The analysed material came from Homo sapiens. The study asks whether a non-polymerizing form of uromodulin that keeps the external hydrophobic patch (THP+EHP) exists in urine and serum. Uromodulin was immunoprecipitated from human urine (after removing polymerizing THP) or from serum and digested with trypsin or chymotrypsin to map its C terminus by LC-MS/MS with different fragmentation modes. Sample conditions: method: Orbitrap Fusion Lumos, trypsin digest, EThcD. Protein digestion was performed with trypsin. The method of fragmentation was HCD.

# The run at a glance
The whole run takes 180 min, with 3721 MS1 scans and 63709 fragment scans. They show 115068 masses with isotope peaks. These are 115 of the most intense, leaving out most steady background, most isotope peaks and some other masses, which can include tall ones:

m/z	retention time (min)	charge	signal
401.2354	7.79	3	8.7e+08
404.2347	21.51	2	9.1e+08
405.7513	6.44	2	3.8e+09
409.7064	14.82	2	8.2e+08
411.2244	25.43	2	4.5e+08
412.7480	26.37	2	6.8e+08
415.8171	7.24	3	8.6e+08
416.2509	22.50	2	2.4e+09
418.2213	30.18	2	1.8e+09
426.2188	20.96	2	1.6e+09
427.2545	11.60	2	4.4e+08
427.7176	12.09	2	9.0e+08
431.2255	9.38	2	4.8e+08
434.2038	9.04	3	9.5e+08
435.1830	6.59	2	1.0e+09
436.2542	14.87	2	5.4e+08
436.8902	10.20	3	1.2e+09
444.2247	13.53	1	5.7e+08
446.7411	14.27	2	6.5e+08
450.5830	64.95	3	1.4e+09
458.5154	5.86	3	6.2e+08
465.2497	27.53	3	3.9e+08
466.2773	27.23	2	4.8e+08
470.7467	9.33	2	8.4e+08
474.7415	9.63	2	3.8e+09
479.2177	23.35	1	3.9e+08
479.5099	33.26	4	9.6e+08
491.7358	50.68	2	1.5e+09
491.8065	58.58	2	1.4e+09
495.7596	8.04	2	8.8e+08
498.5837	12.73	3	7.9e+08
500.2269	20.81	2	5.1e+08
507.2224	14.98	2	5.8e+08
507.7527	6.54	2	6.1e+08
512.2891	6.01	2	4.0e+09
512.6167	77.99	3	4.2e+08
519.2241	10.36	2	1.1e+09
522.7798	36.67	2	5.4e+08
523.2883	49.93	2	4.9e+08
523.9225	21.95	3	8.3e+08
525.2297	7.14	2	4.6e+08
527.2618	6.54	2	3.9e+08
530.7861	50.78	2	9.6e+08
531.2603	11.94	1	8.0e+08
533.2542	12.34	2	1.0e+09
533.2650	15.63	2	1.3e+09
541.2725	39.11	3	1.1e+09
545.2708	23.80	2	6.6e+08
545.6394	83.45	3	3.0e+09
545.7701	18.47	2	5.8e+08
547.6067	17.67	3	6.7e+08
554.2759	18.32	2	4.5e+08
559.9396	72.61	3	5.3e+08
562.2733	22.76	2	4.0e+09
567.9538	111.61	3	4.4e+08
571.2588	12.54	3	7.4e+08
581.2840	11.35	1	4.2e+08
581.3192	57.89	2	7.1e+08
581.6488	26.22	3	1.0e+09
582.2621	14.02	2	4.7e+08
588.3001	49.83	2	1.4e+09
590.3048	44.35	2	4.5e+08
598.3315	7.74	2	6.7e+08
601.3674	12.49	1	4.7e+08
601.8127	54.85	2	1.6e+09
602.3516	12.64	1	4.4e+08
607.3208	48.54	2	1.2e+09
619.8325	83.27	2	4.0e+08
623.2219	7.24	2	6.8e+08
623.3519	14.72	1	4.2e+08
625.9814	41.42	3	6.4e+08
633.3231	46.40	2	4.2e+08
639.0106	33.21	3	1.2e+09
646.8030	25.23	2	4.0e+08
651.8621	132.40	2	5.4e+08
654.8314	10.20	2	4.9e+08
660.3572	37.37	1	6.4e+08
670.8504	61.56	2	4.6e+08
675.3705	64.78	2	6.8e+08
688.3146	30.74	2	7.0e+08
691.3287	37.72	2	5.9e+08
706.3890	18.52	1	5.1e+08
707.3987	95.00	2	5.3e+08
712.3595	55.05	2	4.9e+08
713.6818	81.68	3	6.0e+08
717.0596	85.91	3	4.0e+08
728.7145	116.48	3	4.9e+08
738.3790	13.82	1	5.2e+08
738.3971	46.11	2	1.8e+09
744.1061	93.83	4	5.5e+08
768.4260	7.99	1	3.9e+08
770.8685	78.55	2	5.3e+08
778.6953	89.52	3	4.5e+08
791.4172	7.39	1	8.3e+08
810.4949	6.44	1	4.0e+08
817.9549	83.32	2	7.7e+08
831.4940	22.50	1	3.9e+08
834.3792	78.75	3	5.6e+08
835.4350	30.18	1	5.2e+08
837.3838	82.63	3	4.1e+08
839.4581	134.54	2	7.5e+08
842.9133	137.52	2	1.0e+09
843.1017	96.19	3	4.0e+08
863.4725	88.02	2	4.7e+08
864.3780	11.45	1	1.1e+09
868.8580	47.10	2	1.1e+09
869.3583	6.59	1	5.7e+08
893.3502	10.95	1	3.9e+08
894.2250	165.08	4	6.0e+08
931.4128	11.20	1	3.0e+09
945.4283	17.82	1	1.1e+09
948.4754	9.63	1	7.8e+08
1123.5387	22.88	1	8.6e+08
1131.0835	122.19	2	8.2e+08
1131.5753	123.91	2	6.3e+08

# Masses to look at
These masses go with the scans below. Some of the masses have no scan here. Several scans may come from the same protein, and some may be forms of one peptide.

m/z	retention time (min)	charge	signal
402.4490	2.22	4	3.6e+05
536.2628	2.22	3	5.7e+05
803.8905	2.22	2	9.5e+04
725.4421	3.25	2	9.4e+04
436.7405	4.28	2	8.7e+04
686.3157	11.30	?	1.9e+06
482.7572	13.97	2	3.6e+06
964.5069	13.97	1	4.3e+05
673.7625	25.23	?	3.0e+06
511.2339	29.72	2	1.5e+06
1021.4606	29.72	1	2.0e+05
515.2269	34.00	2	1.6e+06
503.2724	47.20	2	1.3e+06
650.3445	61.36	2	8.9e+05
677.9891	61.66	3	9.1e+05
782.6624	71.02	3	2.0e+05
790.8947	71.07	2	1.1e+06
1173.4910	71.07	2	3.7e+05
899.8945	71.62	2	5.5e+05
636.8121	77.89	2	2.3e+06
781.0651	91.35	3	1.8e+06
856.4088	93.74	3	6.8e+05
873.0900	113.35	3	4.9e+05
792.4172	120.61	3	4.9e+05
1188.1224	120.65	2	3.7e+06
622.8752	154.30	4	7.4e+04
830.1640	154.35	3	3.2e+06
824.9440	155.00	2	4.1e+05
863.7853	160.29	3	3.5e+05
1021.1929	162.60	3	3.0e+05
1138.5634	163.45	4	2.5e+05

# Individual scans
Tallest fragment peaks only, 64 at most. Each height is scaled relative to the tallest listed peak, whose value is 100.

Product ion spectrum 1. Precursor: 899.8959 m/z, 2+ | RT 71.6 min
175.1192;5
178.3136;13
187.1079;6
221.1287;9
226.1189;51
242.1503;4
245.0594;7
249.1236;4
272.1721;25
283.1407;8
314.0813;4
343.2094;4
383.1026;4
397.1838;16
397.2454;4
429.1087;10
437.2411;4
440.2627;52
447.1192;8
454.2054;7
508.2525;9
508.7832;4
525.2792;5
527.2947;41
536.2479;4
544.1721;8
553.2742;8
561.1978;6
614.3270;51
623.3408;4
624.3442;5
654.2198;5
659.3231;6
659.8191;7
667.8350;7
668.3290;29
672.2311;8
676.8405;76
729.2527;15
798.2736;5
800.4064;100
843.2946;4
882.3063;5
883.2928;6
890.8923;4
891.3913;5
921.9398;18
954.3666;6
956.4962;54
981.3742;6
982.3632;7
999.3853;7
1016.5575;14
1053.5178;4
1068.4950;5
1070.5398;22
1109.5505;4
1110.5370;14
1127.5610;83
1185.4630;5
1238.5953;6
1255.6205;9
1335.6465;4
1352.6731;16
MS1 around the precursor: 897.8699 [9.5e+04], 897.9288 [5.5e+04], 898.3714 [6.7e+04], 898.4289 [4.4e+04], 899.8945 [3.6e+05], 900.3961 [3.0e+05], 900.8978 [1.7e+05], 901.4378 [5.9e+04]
Leading candidate: C(pyrocam)TSDPQGNGVWSSPAPR
Posterior probability: 0.75
Source protein: Complement receptor type 1 (CR1, P17927), if the peptide is right
Ions assigned:
y1 175.12
y2 272.17
y3 343.21
y4 440.26
y5 527.29
y6 614.33
y7 800.41
y9 956.50
y10 1070.54
y11 1127.56
y12 1255.62
y13 1352.67
y13++ 676.84
b2 245.06
b4 447.12
b5 544.17
b6 672.23
b7 729.25
b8 843.29
b10 999.39
b11 1185.46
y10-NH3 1053.52
y11-H2O 1109.55
y11-NH3 1110.54
y12-NH3 1238.60
y13-NH3 1335.65
y13-H2O++ 667.84
y13-NH3++ 668.33
b3-H2O 314.08
b4-H2O 429.11
b6-H2O 654.22
b9-H2O 882.31
b9-NH3 883.29
b10-H2O 981.37
b10-NH3 982.36
prec-H2O++ 890.89
prec-NH3++ 891.39
int. PQ 226.12
int. PQG 283.14
int. PQGN 397.18
int. PQGNG 454.21
int. PQGNGV 553.27

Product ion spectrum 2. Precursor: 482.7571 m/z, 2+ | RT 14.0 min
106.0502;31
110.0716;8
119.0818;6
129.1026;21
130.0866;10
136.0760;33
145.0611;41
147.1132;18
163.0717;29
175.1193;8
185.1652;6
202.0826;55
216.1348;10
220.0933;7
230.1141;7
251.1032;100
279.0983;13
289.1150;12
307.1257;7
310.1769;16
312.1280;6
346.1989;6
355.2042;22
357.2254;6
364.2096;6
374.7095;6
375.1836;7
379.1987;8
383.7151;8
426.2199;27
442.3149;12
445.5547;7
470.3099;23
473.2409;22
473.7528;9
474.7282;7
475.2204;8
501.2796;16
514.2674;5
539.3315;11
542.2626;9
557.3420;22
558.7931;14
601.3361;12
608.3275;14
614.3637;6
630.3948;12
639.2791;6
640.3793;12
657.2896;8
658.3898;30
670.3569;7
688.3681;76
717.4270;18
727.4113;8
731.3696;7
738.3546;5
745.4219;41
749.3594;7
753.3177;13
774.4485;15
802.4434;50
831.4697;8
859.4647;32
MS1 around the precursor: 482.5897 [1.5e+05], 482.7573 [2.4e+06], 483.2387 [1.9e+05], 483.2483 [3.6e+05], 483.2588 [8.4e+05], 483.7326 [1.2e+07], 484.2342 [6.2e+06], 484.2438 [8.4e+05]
Leading candidate: RISISTSGGS
Posterior probability: 0.99
Source protein: Keratin, type II cytoskeletal 5 (KRT5, P13647) (or a close relative), a common contaminant
Ions assigned:
y1 106.05
y2 163.07
y3 220.09
y4 307.13
b3 357.23
b4 470.31
b5 557.34
b6 658.39
b7 745.42
b8 802.44
b9 859.46
y2-H2O 145.06
y3-H2O 202.08
y4-H2O 289.12
b5-H2O 539.33
b6-H2O 640.38
b7-H2O 727.41
b7-H2O++ 364.21
a4 442.31
a6 630.39
a7 717.43
a8 774.45
a9 831.47
prec-H2O++ 473.75

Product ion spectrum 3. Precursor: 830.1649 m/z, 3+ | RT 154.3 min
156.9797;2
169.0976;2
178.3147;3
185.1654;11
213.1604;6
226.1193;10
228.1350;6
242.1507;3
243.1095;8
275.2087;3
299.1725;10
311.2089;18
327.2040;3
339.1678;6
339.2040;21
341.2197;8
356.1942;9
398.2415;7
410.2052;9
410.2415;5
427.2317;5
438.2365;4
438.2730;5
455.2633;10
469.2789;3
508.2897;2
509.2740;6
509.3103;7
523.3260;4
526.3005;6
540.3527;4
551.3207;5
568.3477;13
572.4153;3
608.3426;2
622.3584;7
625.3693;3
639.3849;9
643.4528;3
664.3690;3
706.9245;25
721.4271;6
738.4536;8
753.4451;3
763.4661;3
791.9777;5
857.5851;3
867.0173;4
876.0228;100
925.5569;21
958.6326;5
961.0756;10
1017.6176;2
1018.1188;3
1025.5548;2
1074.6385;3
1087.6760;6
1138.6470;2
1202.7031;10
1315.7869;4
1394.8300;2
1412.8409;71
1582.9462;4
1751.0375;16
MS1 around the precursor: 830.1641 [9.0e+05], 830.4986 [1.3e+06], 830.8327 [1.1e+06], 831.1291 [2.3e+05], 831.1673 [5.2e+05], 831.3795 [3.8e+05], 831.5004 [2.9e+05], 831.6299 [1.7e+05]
Leading candidate: VIQNLAVPAGLPLN(deam)ETTLAALLKK
Posterior probability: 0.99
Source protein: Arylsulfatase F (ARSF, P54793)
Ions assigned:
y2 275.21
y5 572.42
y6 643.45
y8 857.59
y9 958.63
y10 1087.68
y11 1202.70
y12 1315.79
y13 1412.84
y13++ 706.92
y14++ 763.47
y15 1582.95
y15++ 791.98
y17 1751.04
y17++ 876.02
y18++ 925.56
y19++ 961.08
y20++ 1017.62
y21++ 1074.64
b2 213.16
b3 341.22
b4 455.26
b5 568.35
b6 639.38
b7 738.45
y13-H2O 1394.83
y17-H2O++ 867.02
b4-NH3 438.24
b5-NH3 551.32
b6-NH3 622.36
b7-NH3 721.43
a2 185.17
a5 540.35
int. PA 169.10
int. PAG 226.12
int. NL 228.14
int. IQ 242.15
int. QN 243.11
int. NLA 299.17
int. AVPA 339.20
int. IQN 356.19
int. NLAV 398.24
int. QNLA 427.23
int. IQNL 469.28
y20++ isotope 1018.12

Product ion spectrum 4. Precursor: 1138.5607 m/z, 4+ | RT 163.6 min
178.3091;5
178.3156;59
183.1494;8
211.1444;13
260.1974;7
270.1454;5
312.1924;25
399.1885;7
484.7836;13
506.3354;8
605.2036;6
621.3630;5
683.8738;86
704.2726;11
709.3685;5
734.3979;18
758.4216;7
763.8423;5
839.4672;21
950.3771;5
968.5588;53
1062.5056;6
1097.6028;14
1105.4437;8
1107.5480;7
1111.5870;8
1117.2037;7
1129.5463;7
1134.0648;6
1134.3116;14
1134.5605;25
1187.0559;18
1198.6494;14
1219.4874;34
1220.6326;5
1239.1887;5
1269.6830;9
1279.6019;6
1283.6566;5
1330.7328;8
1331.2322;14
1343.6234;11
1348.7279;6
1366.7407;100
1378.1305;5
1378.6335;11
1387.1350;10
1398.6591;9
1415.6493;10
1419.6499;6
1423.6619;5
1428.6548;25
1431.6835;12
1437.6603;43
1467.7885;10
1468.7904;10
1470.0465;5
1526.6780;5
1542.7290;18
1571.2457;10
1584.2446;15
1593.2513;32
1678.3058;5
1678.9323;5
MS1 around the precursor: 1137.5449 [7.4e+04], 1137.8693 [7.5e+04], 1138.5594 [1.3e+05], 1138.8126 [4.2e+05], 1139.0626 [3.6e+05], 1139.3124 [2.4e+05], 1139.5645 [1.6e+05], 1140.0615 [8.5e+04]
Leading candidate: C(cam)FGEQ(-nh3)VTYHNPPLLFDLSRDPSESTPLTPATEPLHDFVIK
Posterior probability: 0.65
Also possible: C(cam)FGEQVTYHN(-nh3)PPLLFDLSRDPSESTPLTPATEPLHDFVIK, probability 0.05
The doubt is over which residue is modified.
Source protein: Arylsulfatase F (ARSF, P54793), if the peptide is right
Ions assigned (top candidate):
y2 260.20
y4 506.34
y5 621.36
y6 758.42
y8 968.56
y8++ 484.78
y9 1097.60
y10 1198.65
y11 1269.68
y12 1366.74
y12++ 683.87
y13 1467.79
y13++ 734.40
y15++ 839.47
y30+++ 1111.59
b5 605.20
b6 704.27
b9 1105.44
b10 1219.49
b13 1526.68
b13++ 763.84
b19++ 1129.55
b20++ 1187.06
b23++ 1343.62
b24++ 1387.14
b25++ 1437.66
b27++ 1542.73
b28++ 1593.25
b28+++ 1062.51
y12-H2O 1348.73
b8-H2O 950.38
b24-H2O++ 1378.13
b24-NH3++ 1378.63
b25-H2O++ 1428.65
b28-H2O++ 1584.24
prec-H2O++++ 1134.06
prec-NH3++++ 1134.31
int. PL-CO 183.15
int. PL 211.14
int. TPA 270.15
int. TPL 312.19
int. PATE 399.19
int. PLHDFV 709.37
prec-NH3++++ isotope 1134.56
y13 isotope 1468.79

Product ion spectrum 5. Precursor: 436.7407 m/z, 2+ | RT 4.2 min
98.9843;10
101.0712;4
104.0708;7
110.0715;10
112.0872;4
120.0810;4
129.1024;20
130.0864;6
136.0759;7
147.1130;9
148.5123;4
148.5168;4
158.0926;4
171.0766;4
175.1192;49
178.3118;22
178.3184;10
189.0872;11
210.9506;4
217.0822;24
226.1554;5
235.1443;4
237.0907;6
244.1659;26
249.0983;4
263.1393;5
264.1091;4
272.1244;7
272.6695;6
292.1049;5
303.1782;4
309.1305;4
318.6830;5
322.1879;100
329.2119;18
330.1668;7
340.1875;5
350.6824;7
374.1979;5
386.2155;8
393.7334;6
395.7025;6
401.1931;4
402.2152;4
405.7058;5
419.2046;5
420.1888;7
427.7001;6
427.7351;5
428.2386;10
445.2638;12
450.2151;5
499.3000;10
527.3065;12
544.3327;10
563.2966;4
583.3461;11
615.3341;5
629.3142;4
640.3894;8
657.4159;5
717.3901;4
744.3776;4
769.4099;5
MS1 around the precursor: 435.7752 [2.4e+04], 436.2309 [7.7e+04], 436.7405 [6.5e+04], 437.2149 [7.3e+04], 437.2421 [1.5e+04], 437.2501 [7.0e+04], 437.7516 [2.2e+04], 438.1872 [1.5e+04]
Leading candidate: KEELEPK
Posterior probability: 0.60
Source protein: Protein O-linked-mannose beta-1,2-N-acetylglucosaminyltransferase 1 (POMGNT1, Q8WZA1), if the peptide is right
Ions assigned:
y1 147.11
y2 244.17
y5 615.33
y6 744.38
b5 629.31
y1-H2O 129.10
y1-NH3 130.09
y2-H2O 226.16
prec-H2O++ 427.74

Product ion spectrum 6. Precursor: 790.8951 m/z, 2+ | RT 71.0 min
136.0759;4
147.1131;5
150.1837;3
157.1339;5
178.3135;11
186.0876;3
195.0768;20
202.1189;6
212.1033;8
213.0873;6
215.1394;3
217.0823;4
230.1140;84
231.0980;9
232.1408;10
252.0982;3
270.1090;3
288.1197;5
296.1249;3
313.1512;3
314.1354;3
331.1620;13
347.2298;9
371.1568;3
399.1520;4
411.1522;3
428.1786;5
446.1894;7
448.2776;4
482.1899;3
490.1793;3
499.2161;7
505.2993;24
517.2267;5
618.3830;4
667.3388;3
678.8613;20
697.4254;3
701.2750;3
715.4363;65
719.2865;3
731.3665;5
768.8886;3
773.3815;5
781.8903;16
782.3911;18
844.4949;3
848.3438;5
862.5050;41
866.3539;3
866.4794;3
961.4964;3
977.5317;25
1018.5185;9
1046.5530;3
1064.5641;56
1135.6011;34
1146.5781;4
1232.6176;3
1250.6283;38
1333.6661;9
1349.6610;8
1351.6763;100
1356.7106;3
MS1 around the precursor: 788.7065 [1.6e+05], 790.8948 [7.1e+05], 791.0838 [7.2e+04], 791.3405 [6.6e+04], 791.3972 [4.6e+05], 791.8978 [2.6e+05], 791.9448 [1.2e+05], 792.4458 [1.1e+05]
Leading candidate: TQTN(deam)ASDFPIGTSLK
Posterior probability: 0.99
Source protein: Complement receptor type 1 (CR1, P17927)
Ions assigned:
y1 147.11
y3 347.23
y4 448.28
y5 505.30
y6 618.38
y7 715.44
y8 862.51
y9 977.53
y10 1064.56
y11 1135.60
y12 1250.63
y13 1351.68
b2 230.11
b3 331.16
b4 446.19
b5 517.23
b7 719.29
b8 866.35
y7-H2O 697.43
y8-H2O 844.49
y10-H2O 1046.55
y12-H2O 1232.62
y13-H2O 1333.67
y13-H2O++ 667.34
y14-H2O++ 731.37
b2-H2O 212.10
b2-NH3 213.09
b3-H2O 313.15
b3-NH3 314.14
b4-H2O 428.18
b5-H2O 499.22
b7-H2O 701.28
b8-H2O 848.34
a2 202.12
prec-H2O++ 781.89
int. TN(deam) 217.08
int. TN(deam)A-H2O 270.11
int. TN(deam)A 288.12
prec-H2O++ isotope 782.39

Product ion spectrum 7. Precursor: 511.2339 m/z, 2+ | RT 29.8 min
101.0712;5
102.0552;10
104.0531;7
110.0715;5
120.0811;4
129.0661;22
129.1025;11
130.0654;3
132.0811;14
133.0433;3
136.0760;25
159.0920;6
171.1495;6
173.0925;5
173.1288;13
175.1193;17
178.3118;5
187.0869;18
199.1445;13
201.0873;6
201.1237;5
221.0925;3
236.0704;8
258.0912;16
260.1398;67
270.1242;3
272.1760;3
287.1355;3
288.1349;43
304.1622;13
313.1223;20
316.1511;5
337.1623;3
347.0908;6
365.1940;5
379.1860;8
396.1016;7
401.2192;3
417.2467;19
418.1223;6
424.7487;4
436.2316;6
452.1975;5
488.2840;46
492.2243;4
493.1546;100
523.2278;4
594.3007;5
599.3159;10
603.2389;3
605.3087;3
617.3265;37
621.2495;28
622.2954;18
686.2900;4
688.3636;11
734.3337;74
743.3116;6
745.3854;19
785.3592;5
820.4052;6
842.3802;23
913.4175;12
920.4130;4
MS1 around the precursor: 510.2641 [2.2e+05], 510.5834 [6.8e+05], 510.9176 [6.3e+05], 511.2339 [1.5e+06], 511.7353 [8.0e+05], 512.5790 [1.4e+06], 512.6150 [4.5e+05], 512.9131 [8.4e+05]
Leading candidate: TWLKPC(cam)C(cam)G
Posterior probability: 0.99
Source protein: Arylsulfatase F (ARSF, P54793)
Ions assigned:
y2 236.07
y3 396.10
y4 493.15
y5 621.25
y6 734.33
y7 920.41
b2 288.13
b3 401.22
y7-NH3++ 452.20
b2-H2O 270.12
a2 260.14
int. PC(cam)C(cam) 418.12
Imm-C(cam) 133.04
Imm-W 159.09

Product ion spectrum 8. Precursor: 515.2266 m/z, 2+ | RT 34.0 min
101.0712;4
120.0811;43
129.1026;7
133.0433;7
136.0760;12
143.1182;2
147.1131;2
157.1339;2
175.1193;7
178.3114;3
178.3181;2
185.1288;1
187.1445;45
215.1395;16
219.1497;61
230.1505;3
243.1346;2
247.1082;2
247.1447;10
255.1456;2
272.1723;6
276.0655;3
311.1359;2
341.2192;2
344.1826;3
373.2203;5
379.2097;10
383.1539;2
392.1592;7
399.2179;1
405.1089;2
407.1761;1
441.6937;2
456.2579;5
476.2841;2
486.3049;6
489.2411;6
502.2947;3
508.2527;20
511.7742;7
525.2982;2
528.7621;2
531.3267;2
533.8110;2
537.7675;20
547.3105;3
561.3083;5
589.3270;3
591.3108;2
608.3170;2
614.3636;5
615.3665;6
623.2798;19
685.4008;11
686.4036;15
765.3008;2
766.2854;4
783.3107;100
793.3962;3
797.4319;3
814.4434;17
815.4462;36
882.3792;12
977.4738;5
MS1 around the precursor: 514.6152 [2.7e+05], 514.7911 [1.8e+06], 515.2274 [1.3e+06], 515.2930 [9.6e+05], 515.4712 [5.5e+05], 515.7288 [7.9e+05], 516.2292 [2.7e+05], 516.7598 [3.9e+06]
Leading candidate: FVC(cam)DEGFR
Posterior probability: 0.99
Source protein: Complement receptor type 1 (CR1, P17927)
Ions assigned:
y1 175.12
y3 379.21
y4 508.25
y5 623.28
y6 783.31
y6++ 392.16
y7 882.38
y7++ 441.69
b2 247.14
b3 407.18
y6-H2O 765.30
y6-NH3 766.29
y6-H2O++ 383.15
a2 219.15
int. C(cam)D 276.07
int. C(cam)DE 405.11
Imm-F 120.08
Imm-C(cam) 133.04

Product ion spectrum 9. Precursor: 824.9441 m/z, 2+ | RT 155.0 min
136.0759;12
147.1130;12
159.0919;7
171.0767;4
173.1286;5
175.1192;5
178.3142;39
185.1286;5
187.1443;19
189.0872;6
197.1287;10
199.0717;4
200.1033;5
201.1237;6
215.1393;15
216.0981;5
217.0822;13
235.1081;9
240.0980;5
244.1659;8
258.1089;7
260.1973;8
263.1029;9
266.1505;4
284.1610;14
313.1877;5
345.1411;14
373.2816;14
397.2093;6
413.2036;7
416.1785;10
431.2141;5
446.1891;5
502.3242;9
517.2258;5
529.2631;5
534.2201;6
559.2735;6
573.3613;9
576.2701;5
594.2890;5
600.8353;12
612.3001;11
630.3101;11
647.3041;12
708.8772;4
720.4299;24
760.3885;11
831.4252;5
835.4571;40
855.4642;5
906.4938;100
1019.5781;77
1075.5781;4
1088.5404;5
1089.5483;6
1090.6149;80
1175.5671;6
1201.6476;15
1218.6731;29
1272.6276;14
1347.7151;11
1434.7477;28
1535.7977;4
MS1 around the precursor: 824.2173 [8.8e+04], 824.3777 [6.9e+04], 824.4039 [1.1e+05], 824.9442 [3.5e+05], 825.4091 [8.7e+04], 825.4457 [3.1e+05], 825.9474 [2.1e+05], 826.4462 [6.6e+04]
Leading candidate: LTSEQALADFAELIK
Posterior probability: 0.99
Source protein: Lysosomal Pro-X carboxypeptidase (PRCP, P42785)
Ions assigned:
y1 147.11
y2 260.20
y3 373.28
y4 502.32
y5 573.36
y6 720.43
y7 835.46
y8 906.49
y9 1019.58
y10 1090.61
y11 1218.67
y12 1347.72
y13 1434.75
y14 1535.80
b2 215.14
b4 431.21
b5 559.27
b6 630.31
y11-NH3 1201.65
y11-H2O++ 600.84
y13-H2O++ 708.88
b2-H2O 197.13
b3-H2O 284.16
b4-H2O 413.20
b6-H2O 612.30
a2 187.14
int. TS-H2O 171.08
int. AL 185.13
int. TS 189.09
int. SE-H2O 199.07
int. QA 200.10
int. SE 217.08
int. DF-CO 235.11
int. EQ-H2O 240.10
int. EQ 258.11
int. DF 263.10
int. QAL 313.19
int. SEQ 345.14
int. SEQA 416.18
int. TSEQ 446.19

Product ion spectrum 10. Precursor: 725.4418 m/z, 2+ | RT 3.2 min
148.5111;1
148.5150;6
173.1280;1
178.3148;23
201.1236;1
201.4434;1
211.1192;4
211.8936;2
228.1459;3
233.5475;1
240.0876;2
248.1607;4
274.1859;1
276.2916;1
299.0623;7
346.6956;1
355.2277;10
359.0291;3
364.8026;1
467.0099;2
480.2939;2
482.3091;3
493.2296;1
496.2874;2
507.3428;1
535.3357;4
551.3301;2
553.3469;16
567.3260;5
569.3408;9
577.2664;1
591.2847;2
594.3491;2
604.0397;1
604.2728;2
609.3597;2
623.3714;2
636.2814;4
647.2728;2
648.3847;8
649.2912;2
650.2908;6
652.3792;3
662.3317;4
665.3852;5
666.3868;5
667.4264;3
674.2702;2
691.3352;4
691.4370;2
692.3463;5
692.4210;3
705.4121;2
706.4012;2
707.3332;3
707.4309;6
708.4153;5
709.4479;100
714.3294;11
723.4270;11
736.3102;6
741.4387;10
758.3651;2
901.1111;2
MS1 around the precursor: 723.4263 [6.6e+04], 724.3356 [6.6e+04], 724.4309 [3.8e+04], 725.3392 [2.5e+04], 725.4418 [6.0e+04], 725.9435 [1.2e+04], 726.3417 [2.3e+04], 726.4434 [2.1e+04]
Leading candidate: unknown

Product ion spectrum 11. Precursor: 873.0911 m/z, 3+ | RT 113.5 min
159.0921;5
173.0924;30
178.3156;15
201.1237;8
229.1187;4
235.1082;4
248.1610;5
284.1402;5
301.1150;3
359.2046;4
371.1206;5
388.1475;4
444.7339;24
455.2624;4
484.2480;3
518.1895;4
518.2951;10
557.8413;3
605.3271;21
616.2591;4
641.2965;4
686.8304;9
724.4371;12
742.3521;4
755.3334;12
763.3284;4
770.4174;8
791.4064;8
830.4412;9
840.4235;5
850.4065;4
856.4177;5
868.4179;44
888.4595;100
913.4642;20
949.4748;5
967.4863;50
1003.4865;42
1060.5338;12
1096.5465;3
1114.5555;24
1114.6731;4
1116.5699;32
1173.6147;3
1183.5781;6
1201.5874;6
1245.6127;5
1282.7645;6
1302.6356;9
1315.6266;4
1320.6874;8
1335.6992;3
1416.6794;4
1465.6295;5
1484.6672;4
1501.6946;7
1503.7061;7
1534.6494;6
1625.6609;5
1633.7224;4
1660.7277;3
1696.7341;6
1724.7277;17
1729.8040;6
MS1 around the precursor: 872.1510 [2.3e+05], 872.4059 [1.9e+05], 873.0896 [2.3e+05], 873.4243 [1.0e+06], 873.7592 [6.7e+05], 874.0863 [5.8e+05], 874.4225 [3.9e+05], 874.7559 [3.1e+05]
Leading candidate: N(deam)ISSHTNIVFSNGELDPWSGGGVTK
Posterior probability: 0.98
Source protein: Lysosomal Pro-X carboxypeptidase (PRCP, P42785)
Ions assigned:
y2 248.16
y6 518.30
y7 605.33
y8 791.41
y9 888.46
y9++ 444.73
y10 1003.49
y11 1116.57
y12 1245.61
y13 1302.64
y14 1416.68
y15 1503.71
b2 229.12
b6 641.30
b7 755.33
b8 868.42
b9 967.49
b9++ 484.25
b10 1114.56
b11 1201.59
b12 1315.63
b13++ 686.83
b14 1501.69
b16 1729.80
b8-H2O 850.41
b9-H2O 949.47
b10-H2O 1096.55
b11-H2O 1183.58
b14-NH3 1484.67
b14-H2O++ 742.35
a2 201.12
a8 840.42
int. FS 235.11
int. PW 284.14
int. NGE 301.12
int. SNGE 388.15
Imm-W 159.09

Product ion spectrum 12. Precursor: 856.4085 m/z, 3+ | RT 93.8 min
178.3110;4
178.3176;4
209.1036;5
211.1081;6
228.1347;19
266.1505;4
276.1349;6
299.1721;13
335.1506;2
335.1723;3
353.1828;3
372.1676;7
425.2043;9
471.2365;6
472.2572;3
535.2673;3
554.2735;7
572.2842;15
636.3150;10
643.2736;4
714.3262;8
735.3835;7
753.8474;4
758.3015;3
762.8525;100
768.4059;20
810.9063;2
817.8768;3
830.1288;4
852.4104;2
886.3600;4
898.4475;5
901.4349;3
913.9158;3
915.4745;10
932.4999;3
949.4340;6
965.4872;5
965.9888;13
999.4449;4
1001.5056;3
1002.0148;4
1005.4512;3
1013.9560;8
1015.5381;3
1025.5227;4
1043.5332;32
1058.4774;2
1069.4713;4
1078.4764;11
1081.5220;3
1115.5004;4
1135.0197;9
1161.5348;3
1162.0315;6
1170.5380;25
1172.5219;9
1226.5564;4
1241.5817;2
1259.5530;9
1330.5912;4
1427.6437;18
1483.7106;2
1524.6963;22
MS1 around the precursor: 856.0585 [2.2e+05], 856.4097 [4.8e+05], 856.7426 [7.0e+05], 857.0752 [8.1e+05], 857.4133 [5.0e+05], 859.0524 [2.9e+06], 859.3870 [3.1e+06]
Leading candidate: AHYVTPVFQPPASGGC(cam)YVTSLC(cam)R
Posterior probability: 0.99
Source protein: Arylsulfatase F (ARSF, P54793)
Ions assigned:
y2 335.15
y4 535.27
y5 636.32
y6 735.38
y7 898.45
y8 1058.48
y9 1115.50
y10 1172.52
y11 1259.55
y12 1330.59
y13 1427.64
y13++ 714.33
y14 1524.70
y14++ 762.85
b2 209.10
b3 372.17
b4 471.24
b5 572.28
b6++ 335.17
b7 768.41
b8 915.47
b9 1043.53
y14-H2O++ 753.85
y15-H2O++ 817.88
b5-H2O 554.27
b9-H2O 1025.52
a9 1015.54
int. PPA 266.15
int. FQ 276.13
int. PPAS 353.18
int. PVFQ 472.26

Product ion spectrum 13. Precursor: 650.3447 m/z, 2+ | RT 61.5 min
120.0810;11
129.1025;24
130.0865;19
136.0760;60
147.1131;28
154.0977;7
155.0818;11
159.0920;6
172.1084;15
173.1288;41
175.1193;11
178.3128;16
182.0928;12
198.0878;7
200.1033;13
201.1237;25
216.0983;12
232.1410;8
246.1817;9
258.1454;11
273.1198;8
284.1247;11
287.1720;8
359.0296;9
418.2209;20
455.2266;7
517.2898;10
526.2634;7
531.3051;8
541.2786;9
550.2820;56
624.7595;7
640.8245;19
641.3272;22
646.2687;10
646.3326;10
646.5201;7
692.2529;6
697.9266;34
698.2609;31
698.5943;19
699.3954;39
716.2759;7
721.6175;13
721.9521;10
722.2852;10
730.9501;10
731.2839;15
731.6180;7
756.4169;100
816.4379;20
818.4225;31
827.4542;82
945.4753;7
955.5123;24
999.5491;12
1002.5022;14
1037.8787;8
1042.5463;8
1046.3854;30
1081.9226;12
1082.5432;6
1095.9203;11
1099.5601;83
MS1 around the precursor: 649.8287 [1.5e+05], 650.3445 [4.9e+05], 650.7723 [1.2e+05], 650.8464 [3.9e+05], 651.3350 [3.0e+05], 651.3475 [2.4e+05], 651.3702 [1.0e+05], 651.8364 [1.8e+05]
Leading candidate: SLGSQAGPALGWR
Posterior probability: 0.99
Source protein: Protein O-linked-mannose beta-1,2-N-acetylglucosaminyltransferase 1 (POMGNT1, Q8WZA1)
Ions assigned:
y1 175.12
y3 418.22
y4 531.31
y6 699.40
y7 756.42
y8 827.45
y9 955.51
y10 1042.55
y11 1099.56
y11++ 550.28
b2 201.12
b3 258.15
y11-NH3 1082.54
y11-H2O++ 541.28
b5-H2O 455.23
b6-H2O 526.26
a2 173.13
int. GP 155.08
int. QA-CO 172.11
int. SQ-H2O 198.09
int. QA 200.10
int. SQ 216.10
int. GSQ 273.12
Imm-W 159.09

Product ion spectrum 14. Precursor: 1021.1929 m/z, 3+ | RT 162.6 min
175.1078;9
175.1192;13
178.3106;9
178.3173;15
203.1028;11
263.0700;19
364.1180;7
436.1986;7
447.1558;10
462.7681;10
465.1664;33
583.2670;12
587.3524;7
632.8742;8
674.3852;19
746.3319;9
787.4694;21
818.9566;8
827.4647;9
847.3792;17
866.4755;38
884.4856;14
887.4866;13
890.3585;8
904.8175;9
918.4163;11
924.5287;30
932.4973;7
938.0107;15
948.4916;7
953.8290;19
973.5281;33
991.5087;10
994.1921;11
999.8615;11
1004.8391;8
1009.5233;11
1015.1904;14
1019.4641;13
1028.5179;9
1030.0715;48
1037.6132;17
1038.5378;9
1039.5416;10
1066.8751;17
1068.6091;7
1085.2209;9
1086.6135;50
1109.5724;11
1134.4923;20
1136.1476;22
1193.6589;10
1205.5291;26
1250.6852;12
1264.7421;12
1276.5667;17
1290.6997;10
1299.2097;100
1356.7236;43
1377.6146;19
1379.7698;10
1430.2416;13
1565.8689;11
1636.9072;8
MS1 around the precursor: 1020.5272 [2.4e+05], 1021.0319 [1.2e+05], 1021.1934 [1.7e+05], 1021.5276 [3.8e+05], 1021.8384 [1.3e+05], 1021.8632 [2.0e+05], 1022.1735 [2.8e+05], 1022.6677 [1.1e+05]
Leading candidate: TTM(ox)DPNDVILATHASVDNLLHLSGLLER
Posterior probability: 0.99
Source protein: Beta-1,4-glucuronyltransferase 1 (B4GAT1, O43505)
Ions assigned:
y1 175.12
y5 587.35
y6 674.39
y7 787.47
y8 924.53
y8++ 462.77
y9 1037.61
y11 1264.74
y11++ 632.87
y12 1379.77
y14 1565.87
y15 1636.91
y15++ 818.96
y16++ 887.49
y17++ 938.01
y18++ 973.53
y19++ 1030.07
y20++ 1086.61
y21++ 1136.15
y22++ 1193.66
y23++ 1250.69
y24++ 1299.21
y25++ 1356.72
y25+++ 904.82
y26++ 1430.24
y26+++ 953.83
b2 203.10
b4 465.17
b8 890.36
y24-NH3++ 1290.70
b4-H2O 447.16
a2 175.11
prec-CH4SO+++ 999.86
prec-H2O+++ 1015.19
int. M(ox)D 263.07
int. TM(ox)D 364.12

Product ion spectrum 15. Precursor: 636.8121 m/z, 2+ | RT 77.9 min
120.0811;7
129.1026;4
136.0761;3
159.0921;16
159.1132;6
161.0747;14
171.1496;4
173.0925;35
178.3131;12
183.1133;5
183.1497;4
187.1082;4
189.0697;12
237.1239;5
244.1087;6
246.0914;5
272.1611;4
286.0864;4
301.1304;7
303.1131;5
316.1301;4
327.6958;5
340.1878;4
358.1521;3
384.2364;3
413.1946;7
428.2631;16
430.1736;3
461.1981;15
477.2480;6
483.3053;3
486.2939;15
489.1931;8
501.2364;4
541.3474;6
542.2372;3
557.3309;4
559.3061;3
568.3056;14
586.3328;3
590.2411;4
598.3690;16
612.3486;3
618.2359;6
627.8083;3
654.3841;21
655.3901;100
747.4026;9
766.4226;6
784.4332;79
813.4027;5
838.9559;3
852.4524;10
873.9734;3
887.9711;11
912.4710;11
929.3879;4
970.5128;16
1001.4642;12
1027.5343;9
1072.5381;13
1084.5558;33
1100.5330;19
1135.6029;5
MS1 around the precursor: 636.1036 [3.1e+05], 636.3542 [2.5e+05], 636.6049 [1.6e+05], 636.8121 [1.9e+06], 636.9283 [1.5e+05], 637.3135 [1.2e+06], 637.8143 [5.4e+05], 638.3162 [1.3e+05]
Leading candidate: GMGGWEGGIRVPG
Posterior probability: 0.99
Source protein: Arylsulfatase F (ARSF, P54793) (or a close relative)
Ions assigned:
y2 173.09
y3 272.16
y4 428.26
y5 541.35
y6 598.37
y7 655.39
y8 784.43
y9 970.51
y10 1027.53
y11 1084.56
b2 189.07
b3 246.09
b4 303.11
b5 489.19
b6 618.24
b10 1001.46
b10++ 501.24
b11 1100.53
y8-H2O 766.42
y9-NH3++ 477.25
a2 161.07
a5 461.20
a6 590.24
a11 1072.54
prec-H2O++ 627.81
int. GW 244.11
int. GGW 301.13
int. WE 316.13
int. GGIR 384.24
int. GGWE 430.17
Imm-W 159.09

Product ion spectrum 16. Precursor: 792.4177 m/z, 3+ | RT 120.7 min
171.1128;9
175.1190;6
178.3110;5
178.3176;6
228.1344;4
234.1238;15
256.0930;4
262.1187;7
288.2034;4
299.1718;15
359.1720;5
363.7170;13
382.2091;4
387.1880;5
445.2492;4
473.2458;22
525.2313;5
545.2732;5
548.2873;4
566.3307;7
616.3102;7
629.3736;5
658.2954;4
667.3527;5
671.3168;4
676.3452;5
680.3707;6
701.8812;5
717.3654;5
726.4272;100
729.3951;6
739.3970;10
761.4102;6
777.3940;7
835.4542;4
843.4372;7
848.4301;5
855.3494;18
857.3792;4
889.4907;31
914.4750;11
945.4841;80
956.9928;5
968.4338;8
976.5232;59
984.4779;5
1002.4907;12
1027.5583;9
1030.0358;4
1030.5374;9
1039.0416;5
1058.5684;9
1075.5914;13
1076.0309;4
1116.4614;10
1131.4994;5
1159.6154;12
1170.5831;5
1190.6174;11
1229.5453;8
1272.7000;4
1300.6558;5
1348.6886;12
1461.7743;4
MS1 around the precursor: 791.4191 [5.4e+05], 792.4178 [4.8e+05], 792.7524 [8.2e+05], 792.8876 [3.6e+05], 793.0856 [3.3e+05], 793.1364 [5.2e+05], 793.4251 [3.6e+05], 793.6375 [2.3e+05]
Leading candidate: VAQPGINYALGTN(deam)VSYPNNLLR
Posterior probability: 0.99
Source protein: Beta-1,4-glucuronyltransferase 1 (B4GAT1, O43505)
Ions assigned:
y1 175.12
y2 288.20
y5 629.37
y6 726.43
y6++ 363.72
y7 889.49
y7++ 445.25
y8 976.52
y9 1075.59
y10 1190.62
y12 1348.69
y13 1461.77
y19++ 1039.04
b2 171.11
b3 299.17
b6 566.33
b7 680.37
b8 843.44
b9 914.48
b10 1027.56
b13 1300.66
y9-NH3 1058.57
y19-H2O++ 1030.04
y19-NH3++ 1030.54
int. IN 228.13
int. PGIN 382.21
int. LGTN(deam) 387.19
int. PGINY 545.27
int. PGINYA 616.31

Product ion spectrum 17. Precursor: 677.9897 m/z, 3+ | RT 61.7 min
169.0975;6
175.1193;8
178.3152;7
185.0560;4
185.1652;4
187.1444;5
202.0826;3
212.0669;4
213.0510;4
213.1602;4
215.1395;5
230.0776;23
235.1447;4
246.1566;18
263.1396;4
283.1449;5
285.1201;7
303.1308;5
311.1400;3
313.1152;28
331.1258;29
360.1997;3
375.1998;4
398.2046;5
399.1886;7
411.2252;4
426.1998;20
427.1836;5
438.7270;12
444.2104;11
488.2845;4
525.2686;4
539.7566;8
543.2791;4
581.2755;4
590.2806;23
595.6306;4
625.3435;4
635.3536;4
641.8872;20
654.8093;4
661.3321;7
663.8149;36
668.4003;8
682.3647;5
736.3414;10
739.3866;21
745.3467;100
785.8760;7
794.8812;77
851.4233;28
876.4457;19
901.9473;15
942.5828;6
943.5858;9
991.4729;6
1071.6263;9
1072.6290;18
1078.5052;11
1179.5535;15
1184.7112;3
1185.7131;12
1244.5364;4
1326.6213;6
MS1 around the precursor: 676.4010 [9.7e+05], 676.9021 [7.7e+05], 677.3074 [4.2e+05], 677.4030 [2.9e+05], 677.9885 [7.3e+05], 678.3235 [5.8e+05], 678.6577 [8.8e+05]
Leading candidate: N(deam)NTLVYFTSDHGGHLEAR
Posterior probability: 0.50
Also possible: NN(deam)TLVYFTSDHGGHLEAR, probability 0.50
The doubt is over which residue is modified.
Source protein: Arylsulfatase F (ARSF, P54793)
Ions assigned (top candidate):
y1 175.12
y2 246.16
y3 375.20
y4 488.28
y5 625.34
y6 682.36
y7 739.39
y8 876.45
y8++ 438.73
y9 991.47
y10 1078.51
y10++ 539.76
y11 1179.55
y11++ 590.28
y12 1326.62
y12++ 663.81
y13++ 745.35
y14++ 794.88
y15++ 851.42
y16++ 901.95
b2 230.08
b3 331.13
b4 444.21
b5 543.28
y11-H2O++ 581.28
y12-H2O++ 654.81
y13-H2O++ 736.34
y14-H2O++ 785.88
b2-H2O 212.07
b2-NH3 213.05
b3-H2O 313.12
b4-H2O 426.20
b4-NH3 427.18
b5-H2O 525.27
a2 202.08
a3 303.13
int. LV-CO 185.17
int. TL-CO 187.14
int. LV 213.16
int. TL 215.14
int. VY-CO 235.14
int. VY 263.14
int. YF-CO 283.14
int. YF 311.14

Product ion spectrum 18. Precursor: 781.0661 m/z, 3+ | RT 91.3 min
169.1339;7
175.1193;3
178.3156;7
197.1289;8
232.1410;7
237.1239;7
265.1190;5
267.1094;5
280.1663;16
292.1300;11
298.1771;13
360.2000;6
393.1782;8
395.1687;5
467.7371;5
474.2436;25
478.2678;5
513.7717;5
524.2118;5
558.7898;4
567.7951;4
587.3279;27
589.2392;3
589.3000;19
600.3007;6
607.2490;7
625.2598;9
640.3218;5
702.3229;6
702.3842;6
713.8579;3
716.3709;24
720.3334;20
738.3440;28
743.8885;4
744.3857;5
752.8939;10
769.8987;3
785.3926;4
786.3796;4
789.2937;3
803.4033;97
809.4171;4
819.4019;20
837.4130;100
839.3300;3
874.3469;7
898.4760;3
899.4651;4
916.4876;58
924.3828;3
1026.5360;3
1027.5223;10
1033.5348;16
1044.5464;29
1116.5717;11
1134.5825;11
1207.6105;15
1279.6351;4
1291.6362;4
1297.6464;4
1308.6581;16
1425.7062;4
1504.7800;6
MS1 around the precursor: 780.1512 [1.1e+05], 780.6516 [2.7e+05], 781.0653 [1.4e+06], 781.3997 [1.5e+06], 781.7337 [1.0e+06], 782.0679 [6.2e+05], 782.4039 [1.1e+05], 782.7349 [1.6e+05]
Leading candidate: EHQETIVPVTYQLSELNQGR
Posterior probability: 0.99
Source protein: Arylsulfatase F (ARSF, P54793)
Ions assigned:
y1 175.12
y2 232.14
y3 360.20
y4 474.24
y5 587.33
y6 716.37
y7 803.40
y8 916.49
y9 1044.55
y10 1207.61
y11 1308.66
y13 1504.78
y13++ 752.89
b2 267.11
b3 395.17
b4 524.21
b5 625.26
b6 738.34
b7 837.41
b8++ 467.74
b9 1033.53
b10 1134.58
b10++ 567.80
b11 1297.65
b12 1425.71
b13++ 769.90
y7-H2O 785.39
y7-NH3 786.38
y8-H2O 898.48
y8-NH3 899.47
y9-H2O 1026.54
y9-NH3 1027.52
y9-H2O++ 513.77
y11-NH3 1291.64
y13-H2O++ 743.89
y13-NH3++ 744.39
b5-H2O 607.25
b6-H2O 720.33
b7-H2O 819.40
b10-H2O 1116.57
b10-H2O++ 558.79
b11-H2O 1279.64
b11-H2O++ 640.32
a7 809.42
int. VP-CO 169.13
int. VP 197.13
int. TY-CO 237.12
int. TY 265.12
int. PVT-H2O 280.17
int. YQ 292.13
int. PVT 298.18
int. TYQ 393.18
int. PVTYQ 589.30
int. PVTYQL 702.38

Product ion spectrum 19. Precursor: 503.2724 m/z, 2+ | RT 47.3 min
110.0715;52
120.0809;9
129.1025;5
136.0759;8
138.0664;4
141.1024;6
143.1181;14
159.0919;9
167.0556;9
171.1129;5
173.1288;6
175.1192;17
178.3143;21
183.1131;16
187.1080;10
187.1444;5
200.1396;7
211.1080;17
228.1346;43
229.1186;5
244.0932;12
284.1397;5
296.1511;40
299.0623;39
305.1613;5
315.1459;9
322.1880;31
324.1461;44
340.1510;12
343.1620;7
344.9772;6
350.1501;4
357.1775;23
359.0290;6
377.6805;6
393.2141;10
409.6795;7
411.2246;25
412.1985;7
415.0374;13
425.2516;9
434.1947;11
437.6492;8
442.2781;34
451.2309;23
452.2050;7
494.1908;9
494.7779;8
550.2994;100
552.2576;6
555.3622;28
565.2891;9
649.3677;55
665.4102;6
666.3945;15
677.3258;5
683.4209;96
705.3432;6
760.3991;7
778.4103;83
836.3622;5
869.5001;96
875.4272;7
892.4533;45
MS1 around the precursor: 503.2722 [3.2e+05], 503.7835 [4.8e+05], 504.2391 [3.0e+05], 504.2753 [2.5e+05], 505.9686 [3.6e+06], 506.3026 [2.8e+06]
Leading candidate: LNEVVEFR
Posterior probability: 0.99
Source protein: Complement receptor type 1 (CR1, P17927) (or a close relative)
Ions assigned:
y1 175.12
y2 322.19
y3 451.23
y4 550.30
y5 649.37
y6 778.41
y7 892.45
b2 228.13
b3 357.18
y2-NH3 305.16
y6-H2O 760.40
y7-NH3 875.43
b2-NH3 211.11
b3-NH3 340.15
a2 200.14
int. NEV 343.16
Imm-F 120.08

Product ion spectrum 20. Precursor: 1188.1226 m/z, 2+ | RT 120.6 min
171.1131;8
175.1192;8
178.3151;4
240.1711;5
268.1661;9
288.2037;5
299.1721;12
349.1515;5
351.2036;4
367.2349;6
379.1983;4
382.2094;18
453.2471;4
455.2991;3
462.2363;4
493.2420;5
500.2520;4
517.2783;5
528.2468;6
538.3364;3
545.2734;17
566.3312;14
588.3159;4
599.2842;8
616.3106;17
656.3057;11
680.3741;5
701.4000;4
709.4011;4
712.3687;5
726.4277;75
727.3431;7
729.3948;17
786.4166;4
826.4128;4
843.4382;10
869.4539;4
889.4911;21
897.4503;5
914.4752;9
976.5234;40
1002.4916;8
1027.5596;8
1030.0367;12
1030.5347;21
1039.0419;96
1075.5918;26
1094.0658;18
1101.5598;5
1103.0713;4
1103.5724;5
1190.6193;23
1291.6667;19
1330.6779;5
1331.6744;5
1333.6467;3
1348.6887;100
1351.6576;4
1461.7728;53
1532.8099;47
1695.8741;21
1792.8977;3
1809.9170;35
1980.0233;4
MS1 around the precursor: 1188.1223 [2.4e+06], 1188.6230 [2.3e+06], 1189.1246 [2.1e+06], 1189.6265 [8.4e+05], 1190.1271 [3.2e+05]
Same neutral mass as scan 16, at another charge and at about the same time. Recurring here: that scan's y6, y7, y8, y9, y10, y12, y13 and y19++.
Leading candidate: VAQPGINYALGTN(deam)VSYPNNLLR
Posterior probability: 0.99
Source protein: Beta-1,4-glucuronyltransferase 1 (B4GAT1, O43505)
Ions assigned:
y1 175.12
y2 288.20
y6 726.43
y7 889.49
y8 976.52
y9 1075.59
y10 1190.62
y11 1291.67
y12 1348.69
y13 1461.77
y14 1532.81
y15 1695.87
y16 1809.92
y18 1980.02
y19++ 1039.04
y20++ 1103.07
b2 171.11
b3 299.17
b5 453.25
b6 566.33
b7 680.37
b8 843.44
b9 914.48
b10 1027.56
y6-NH3 709.40
y12-H2O 1330.68
y16-NH3 1792.90
y19-H2O++ 1030.04
y19-NH3++ 1030.53
y20-H2O++ 1094.07
b4-NH3 379.20
b8-NH3 826.41
b9-NH3 897.45
a6 538.34
int. PGI 268.17
int. NYA 349.15
int. PGIN 382.21
int. INYA 462.24
int. PGINY 545.27
int. PGINYA 616.31
y20++ isotope 1103.57
y12-H2O isotope 1331.67

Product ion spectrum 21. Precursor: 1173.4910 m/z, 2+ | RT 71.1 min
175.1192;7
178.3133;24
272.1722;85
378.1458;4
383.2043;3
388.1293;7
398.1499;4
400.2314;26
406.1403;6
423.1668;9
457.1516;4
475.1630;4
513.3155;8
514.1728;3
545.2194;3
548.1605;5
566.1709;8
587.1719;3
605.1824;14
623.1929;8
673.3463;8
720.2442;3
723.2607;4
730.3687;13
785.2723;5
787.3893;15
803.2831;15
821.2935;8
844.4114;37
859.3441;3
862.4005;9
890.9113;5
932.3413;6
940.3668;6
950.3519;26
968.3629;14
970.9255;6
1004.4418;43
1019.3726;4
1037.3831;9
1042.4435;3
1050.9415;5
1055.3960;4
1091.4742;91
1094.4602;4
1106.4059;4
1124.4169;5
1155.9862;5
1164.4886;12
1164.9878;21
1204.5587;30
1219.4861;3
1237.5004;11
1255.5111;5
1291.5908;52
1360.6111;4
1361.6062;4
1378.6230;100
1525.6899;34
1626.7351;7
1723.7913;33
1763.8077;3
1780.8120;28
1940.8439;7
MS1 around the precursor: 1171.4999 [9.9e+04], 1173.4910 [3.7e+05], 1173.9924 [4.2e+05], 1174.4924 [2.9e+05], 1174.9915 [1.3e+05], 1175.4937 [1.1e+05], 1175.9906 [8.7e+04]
Leading candidate: TGSC(cam)C(cam)GPTFSSLSC(cam)GGGC(cam)LQPR
Posterior probability: 0.99
Ions assigned:
y1 175.12
y2 272.17
y3 400.23
y4 513.32
y5 673.35
y6 730.37
y7 787.39
y8 844.41
y9 1004.44
y10 1091.47
y11 1204.56
y12 1291.59
y13 1378.62
y14 1525.69
y15 1626.74
y16 1723.79
y16++ 862.40
y17 1780.81
y17++ 890.91
y18 1940.84
y18++ 970.93
y19++ 1050.94
y20++ 1094.46
b4 406.14
b5 566.17
b6 623.19
b7 720.24
b8 821.29
b9 968.36
b10 1055.40
b12 1255.51
y3-NH3 383.20
y13-H2O 1360.61
y13-NH3 1361.61
b4-H2O 388.13
b5-H2O 548.16
b6-H2O 605.18
b8-H2O 803.28
b9-H2O 950.35
b10-H2O 1037.38
b11-H2O 1124.42
b12-H2O 1237.50
a4 378.15
a9 940.37
prec-H2O++ 1164.49
prec-NH3++ 1164.99

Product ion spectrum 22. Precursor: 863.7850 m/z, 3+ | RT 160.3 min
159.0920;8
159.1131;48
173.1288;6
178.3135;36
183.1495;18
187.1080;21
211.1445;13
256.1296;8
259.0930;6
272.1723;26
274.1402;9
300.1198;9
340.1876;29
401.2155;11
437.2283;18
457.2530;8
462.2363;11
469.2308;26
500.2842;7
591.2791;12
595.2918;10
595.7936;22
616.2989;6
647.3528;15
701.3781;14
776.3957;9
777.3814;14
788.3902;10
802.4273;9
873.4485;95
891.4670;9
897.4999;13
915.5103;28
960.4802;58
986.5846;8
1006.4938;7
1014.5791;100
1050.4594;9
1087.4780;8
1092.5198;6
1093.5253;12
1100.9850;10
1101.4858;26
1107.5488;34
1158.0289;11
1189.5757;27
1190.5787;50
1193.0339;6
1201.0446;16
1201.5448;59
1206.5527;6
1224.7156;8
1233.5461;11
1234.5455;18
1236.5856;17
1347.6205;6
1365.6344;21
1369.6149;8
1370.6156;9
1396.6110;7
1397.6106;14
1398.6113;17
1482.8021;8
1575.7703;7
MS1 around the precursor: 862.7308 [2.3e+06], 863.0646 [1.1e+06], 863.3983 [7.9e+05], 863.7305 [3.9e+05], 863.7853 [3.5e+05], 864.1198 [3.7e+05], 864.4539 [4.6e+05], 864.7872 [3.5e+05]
Leading candidate: FFLHGVTLVPIEEFSPEFVEPR
Posterior probability: 0.99
Source protein: Laminin subunit alpha-5 (LAMA5, O15230)
Ions assigned:
y2 272.17
y3 401.22
y4 500.28
y5 647.35
y6 776.40
y7 873.45
y7++ 437.23
y8 960.48
y9 1107.55
y10 1236.59
y11 1365.63
y13 1575.77
y13++ 788.39
b6 701.38
b7 802.43
b8 915.51
b9 1014.58
b11 1224.72
b13 1482.80
y11-H2O 1347.62
b8-H2O 897.50
a9 986.58
int. PI-CO 183.15
int. PI 211.14
int. EE 259.09
int. PIE 340.19
int. PIEE 469.23
int. PIEEF 616.30

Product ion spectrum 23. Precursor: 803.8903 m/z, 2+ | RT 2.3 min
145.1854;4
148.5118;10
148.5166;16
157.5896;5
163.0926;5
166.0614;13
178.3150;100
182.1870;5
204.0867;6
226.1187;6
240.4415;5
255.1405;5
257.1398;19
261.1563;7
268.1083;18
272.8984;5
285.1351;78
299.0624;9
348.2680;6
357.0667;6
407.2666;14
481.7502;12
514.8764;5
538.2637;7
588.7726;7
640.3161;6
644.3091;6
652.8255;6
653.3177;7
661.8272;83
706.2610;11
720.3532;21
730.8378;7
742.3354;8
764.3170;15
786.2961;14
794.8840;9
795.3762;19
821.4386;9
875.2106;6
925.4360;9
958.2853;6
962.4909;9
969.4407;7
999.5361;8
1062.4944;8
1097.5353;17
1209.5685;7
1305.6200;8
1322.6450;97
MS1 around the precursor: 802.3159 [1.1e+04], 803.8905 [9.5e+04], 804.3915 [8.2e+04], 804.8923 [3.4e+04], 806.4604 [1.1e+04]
Leading candidate: FHPQKEAENQHNK
Posterior probability: 0.99
Source protein: Beta-1,4-glucuronyltransferase 1 (B4GAT1, O43505)
Ions assigned:
y2 261.16
y5 640.32
y8 969.44
y9 1097.54
y11 1322.65
y11++ 661.83
b2 285.14
b10 1209.57
b12++ 730.84
y11-NH3 1305.62
y11-H2O++ 652.83
y11-NH3++ 653.32
a2 257.14
prec-H2O++ 794.88
prec-NH3++ 795.38
int. PQ 226.12

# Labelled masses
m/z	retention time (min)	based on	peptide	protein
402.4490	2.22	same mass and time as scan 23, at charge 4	FHPQKEAENQHNK	B4GAT1
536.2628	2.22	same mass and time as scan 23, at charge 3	FHPQKEAENQHNK	B4GAT1
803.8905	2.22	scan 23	FHPQKEAENQHNK	B4GAT1
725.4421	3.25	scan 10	unknown	-
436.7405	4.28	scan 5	KEELEPK (uncertain)	POMGNT1, if the peptide is right
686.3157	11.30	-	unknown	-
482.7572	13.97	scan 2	RISISTSGGS	KRT5 (or a close relative), a contaminant
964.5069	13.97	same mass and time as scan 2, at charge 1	RISISTSGGS	KRT5 (or a close relative), a contaminant
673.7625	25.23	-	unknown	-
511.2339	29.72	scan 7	TWLKPC(cam)C(cam)G	ARSF
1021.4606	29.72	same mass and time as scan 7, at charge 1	TWLKPC(cam)C(cam)G	ARSF
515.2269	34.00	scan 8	FVC(cam)DEGFR	CR1
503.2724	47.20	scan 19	LNEVVEFR	CR1 (or a close relative)
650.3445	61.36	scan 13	SLGSQAGPALGWR	POMGNT1
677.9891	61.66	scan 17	N(deam)NTLVYFTSDHGGHLEAR (site uncertain)	ARSF
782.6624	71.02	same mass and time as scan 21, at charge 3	TGSC(cam)C(cam)GPTFSSLSC(cam)GGGC(cam)LQPR	-
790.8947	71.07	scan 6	TQTN(deam)ASDFPIGTSLK	CR1
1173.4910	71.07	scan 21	TGSC(cam)C(cam)GPTFSSLSC(cam)GGGC(cam)LQPR	-
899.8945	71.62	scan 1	C(pyrocam)TSDPQGNGVWSSPAPR (uncertain)	CR1, if the peptide is right
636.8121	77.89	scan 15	GMGGWEGGIRVPG	ARSF (or a close relative)
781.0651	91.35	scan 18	EHQETIVPVTYQLSELNQGR	ARSF
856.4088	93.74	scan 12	AHYVTPVFQPPASGGC(cam)YVTSLC(cam)R	ARSF
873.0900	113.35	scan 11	N(deam)ISSHTNIVFSNGELDPWSGGGVTK	PRCP
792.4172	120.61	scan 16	VAQPGINYALGTN(deam)VSYPNNLLR	B4GAT1
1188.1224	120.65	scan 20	VAQPGINYALGTN(deam)VSYPNNLLR	B4GAT1
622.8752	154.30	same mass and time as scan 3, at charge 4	VIQNLAVPAGLPLN(deam)ETTLAALLKK	ARSF
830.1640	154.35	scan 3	VIQNLAVPAGLPLN(deam)ETTLAALLKK	ARSF
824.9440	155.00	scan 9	LTSEQALADFAELIK	PRCP
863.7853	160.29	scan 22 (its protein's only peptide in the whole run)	FFLHGVTLVPIEEFSPEFVEPR	LAMA5 (rests on one peptide)
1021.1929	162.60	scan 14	TTM(ox)DPNDVILATHASVDNLLHLSGLLER	B4GAT1
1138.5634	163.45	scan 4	C(cam)FGEQ(-nh3)VTYHNPPLLFDLSRDPSESTPLTPATEPLHDFVIK (uncertain)	ARSF, if the peptide is right

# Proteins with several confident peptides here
- Scans 3, 7, 12, 15, 17 and 18: 6 peptides of Arylsulfatase F (ARSF, P54793). These scans cover residues 104-127, 336-353, 371-383, 470-492 and 540-567 of its 590 residues. 1 of the peptides could also come from a close relative. Scan 4 may belong here too.
- Scans 6, 8 and 19: 3 peptides of Complement receptor type 1 (CR1, P17927). These scans cover residues 258-265, 506-520 and 1284-1291 of its 2039 residues. 1 of the peptides could also come from a close relative. Scan 1 may belong here too.
- Scans 9 and 11: 2 peptides of Lysosomal Pro-X carboxypeptidase (PRCP, P42785). These scans cover residues 145-159 and 415-439 of its 496 residues.
- Scans 14, 16, 20 and 23: 3 peptides of Beta-1,4-glucuronyltransferase 1 (B4GAT1, O43505). These scans cover residues 88-115, 192-213 and 382-394 of its 415 residues.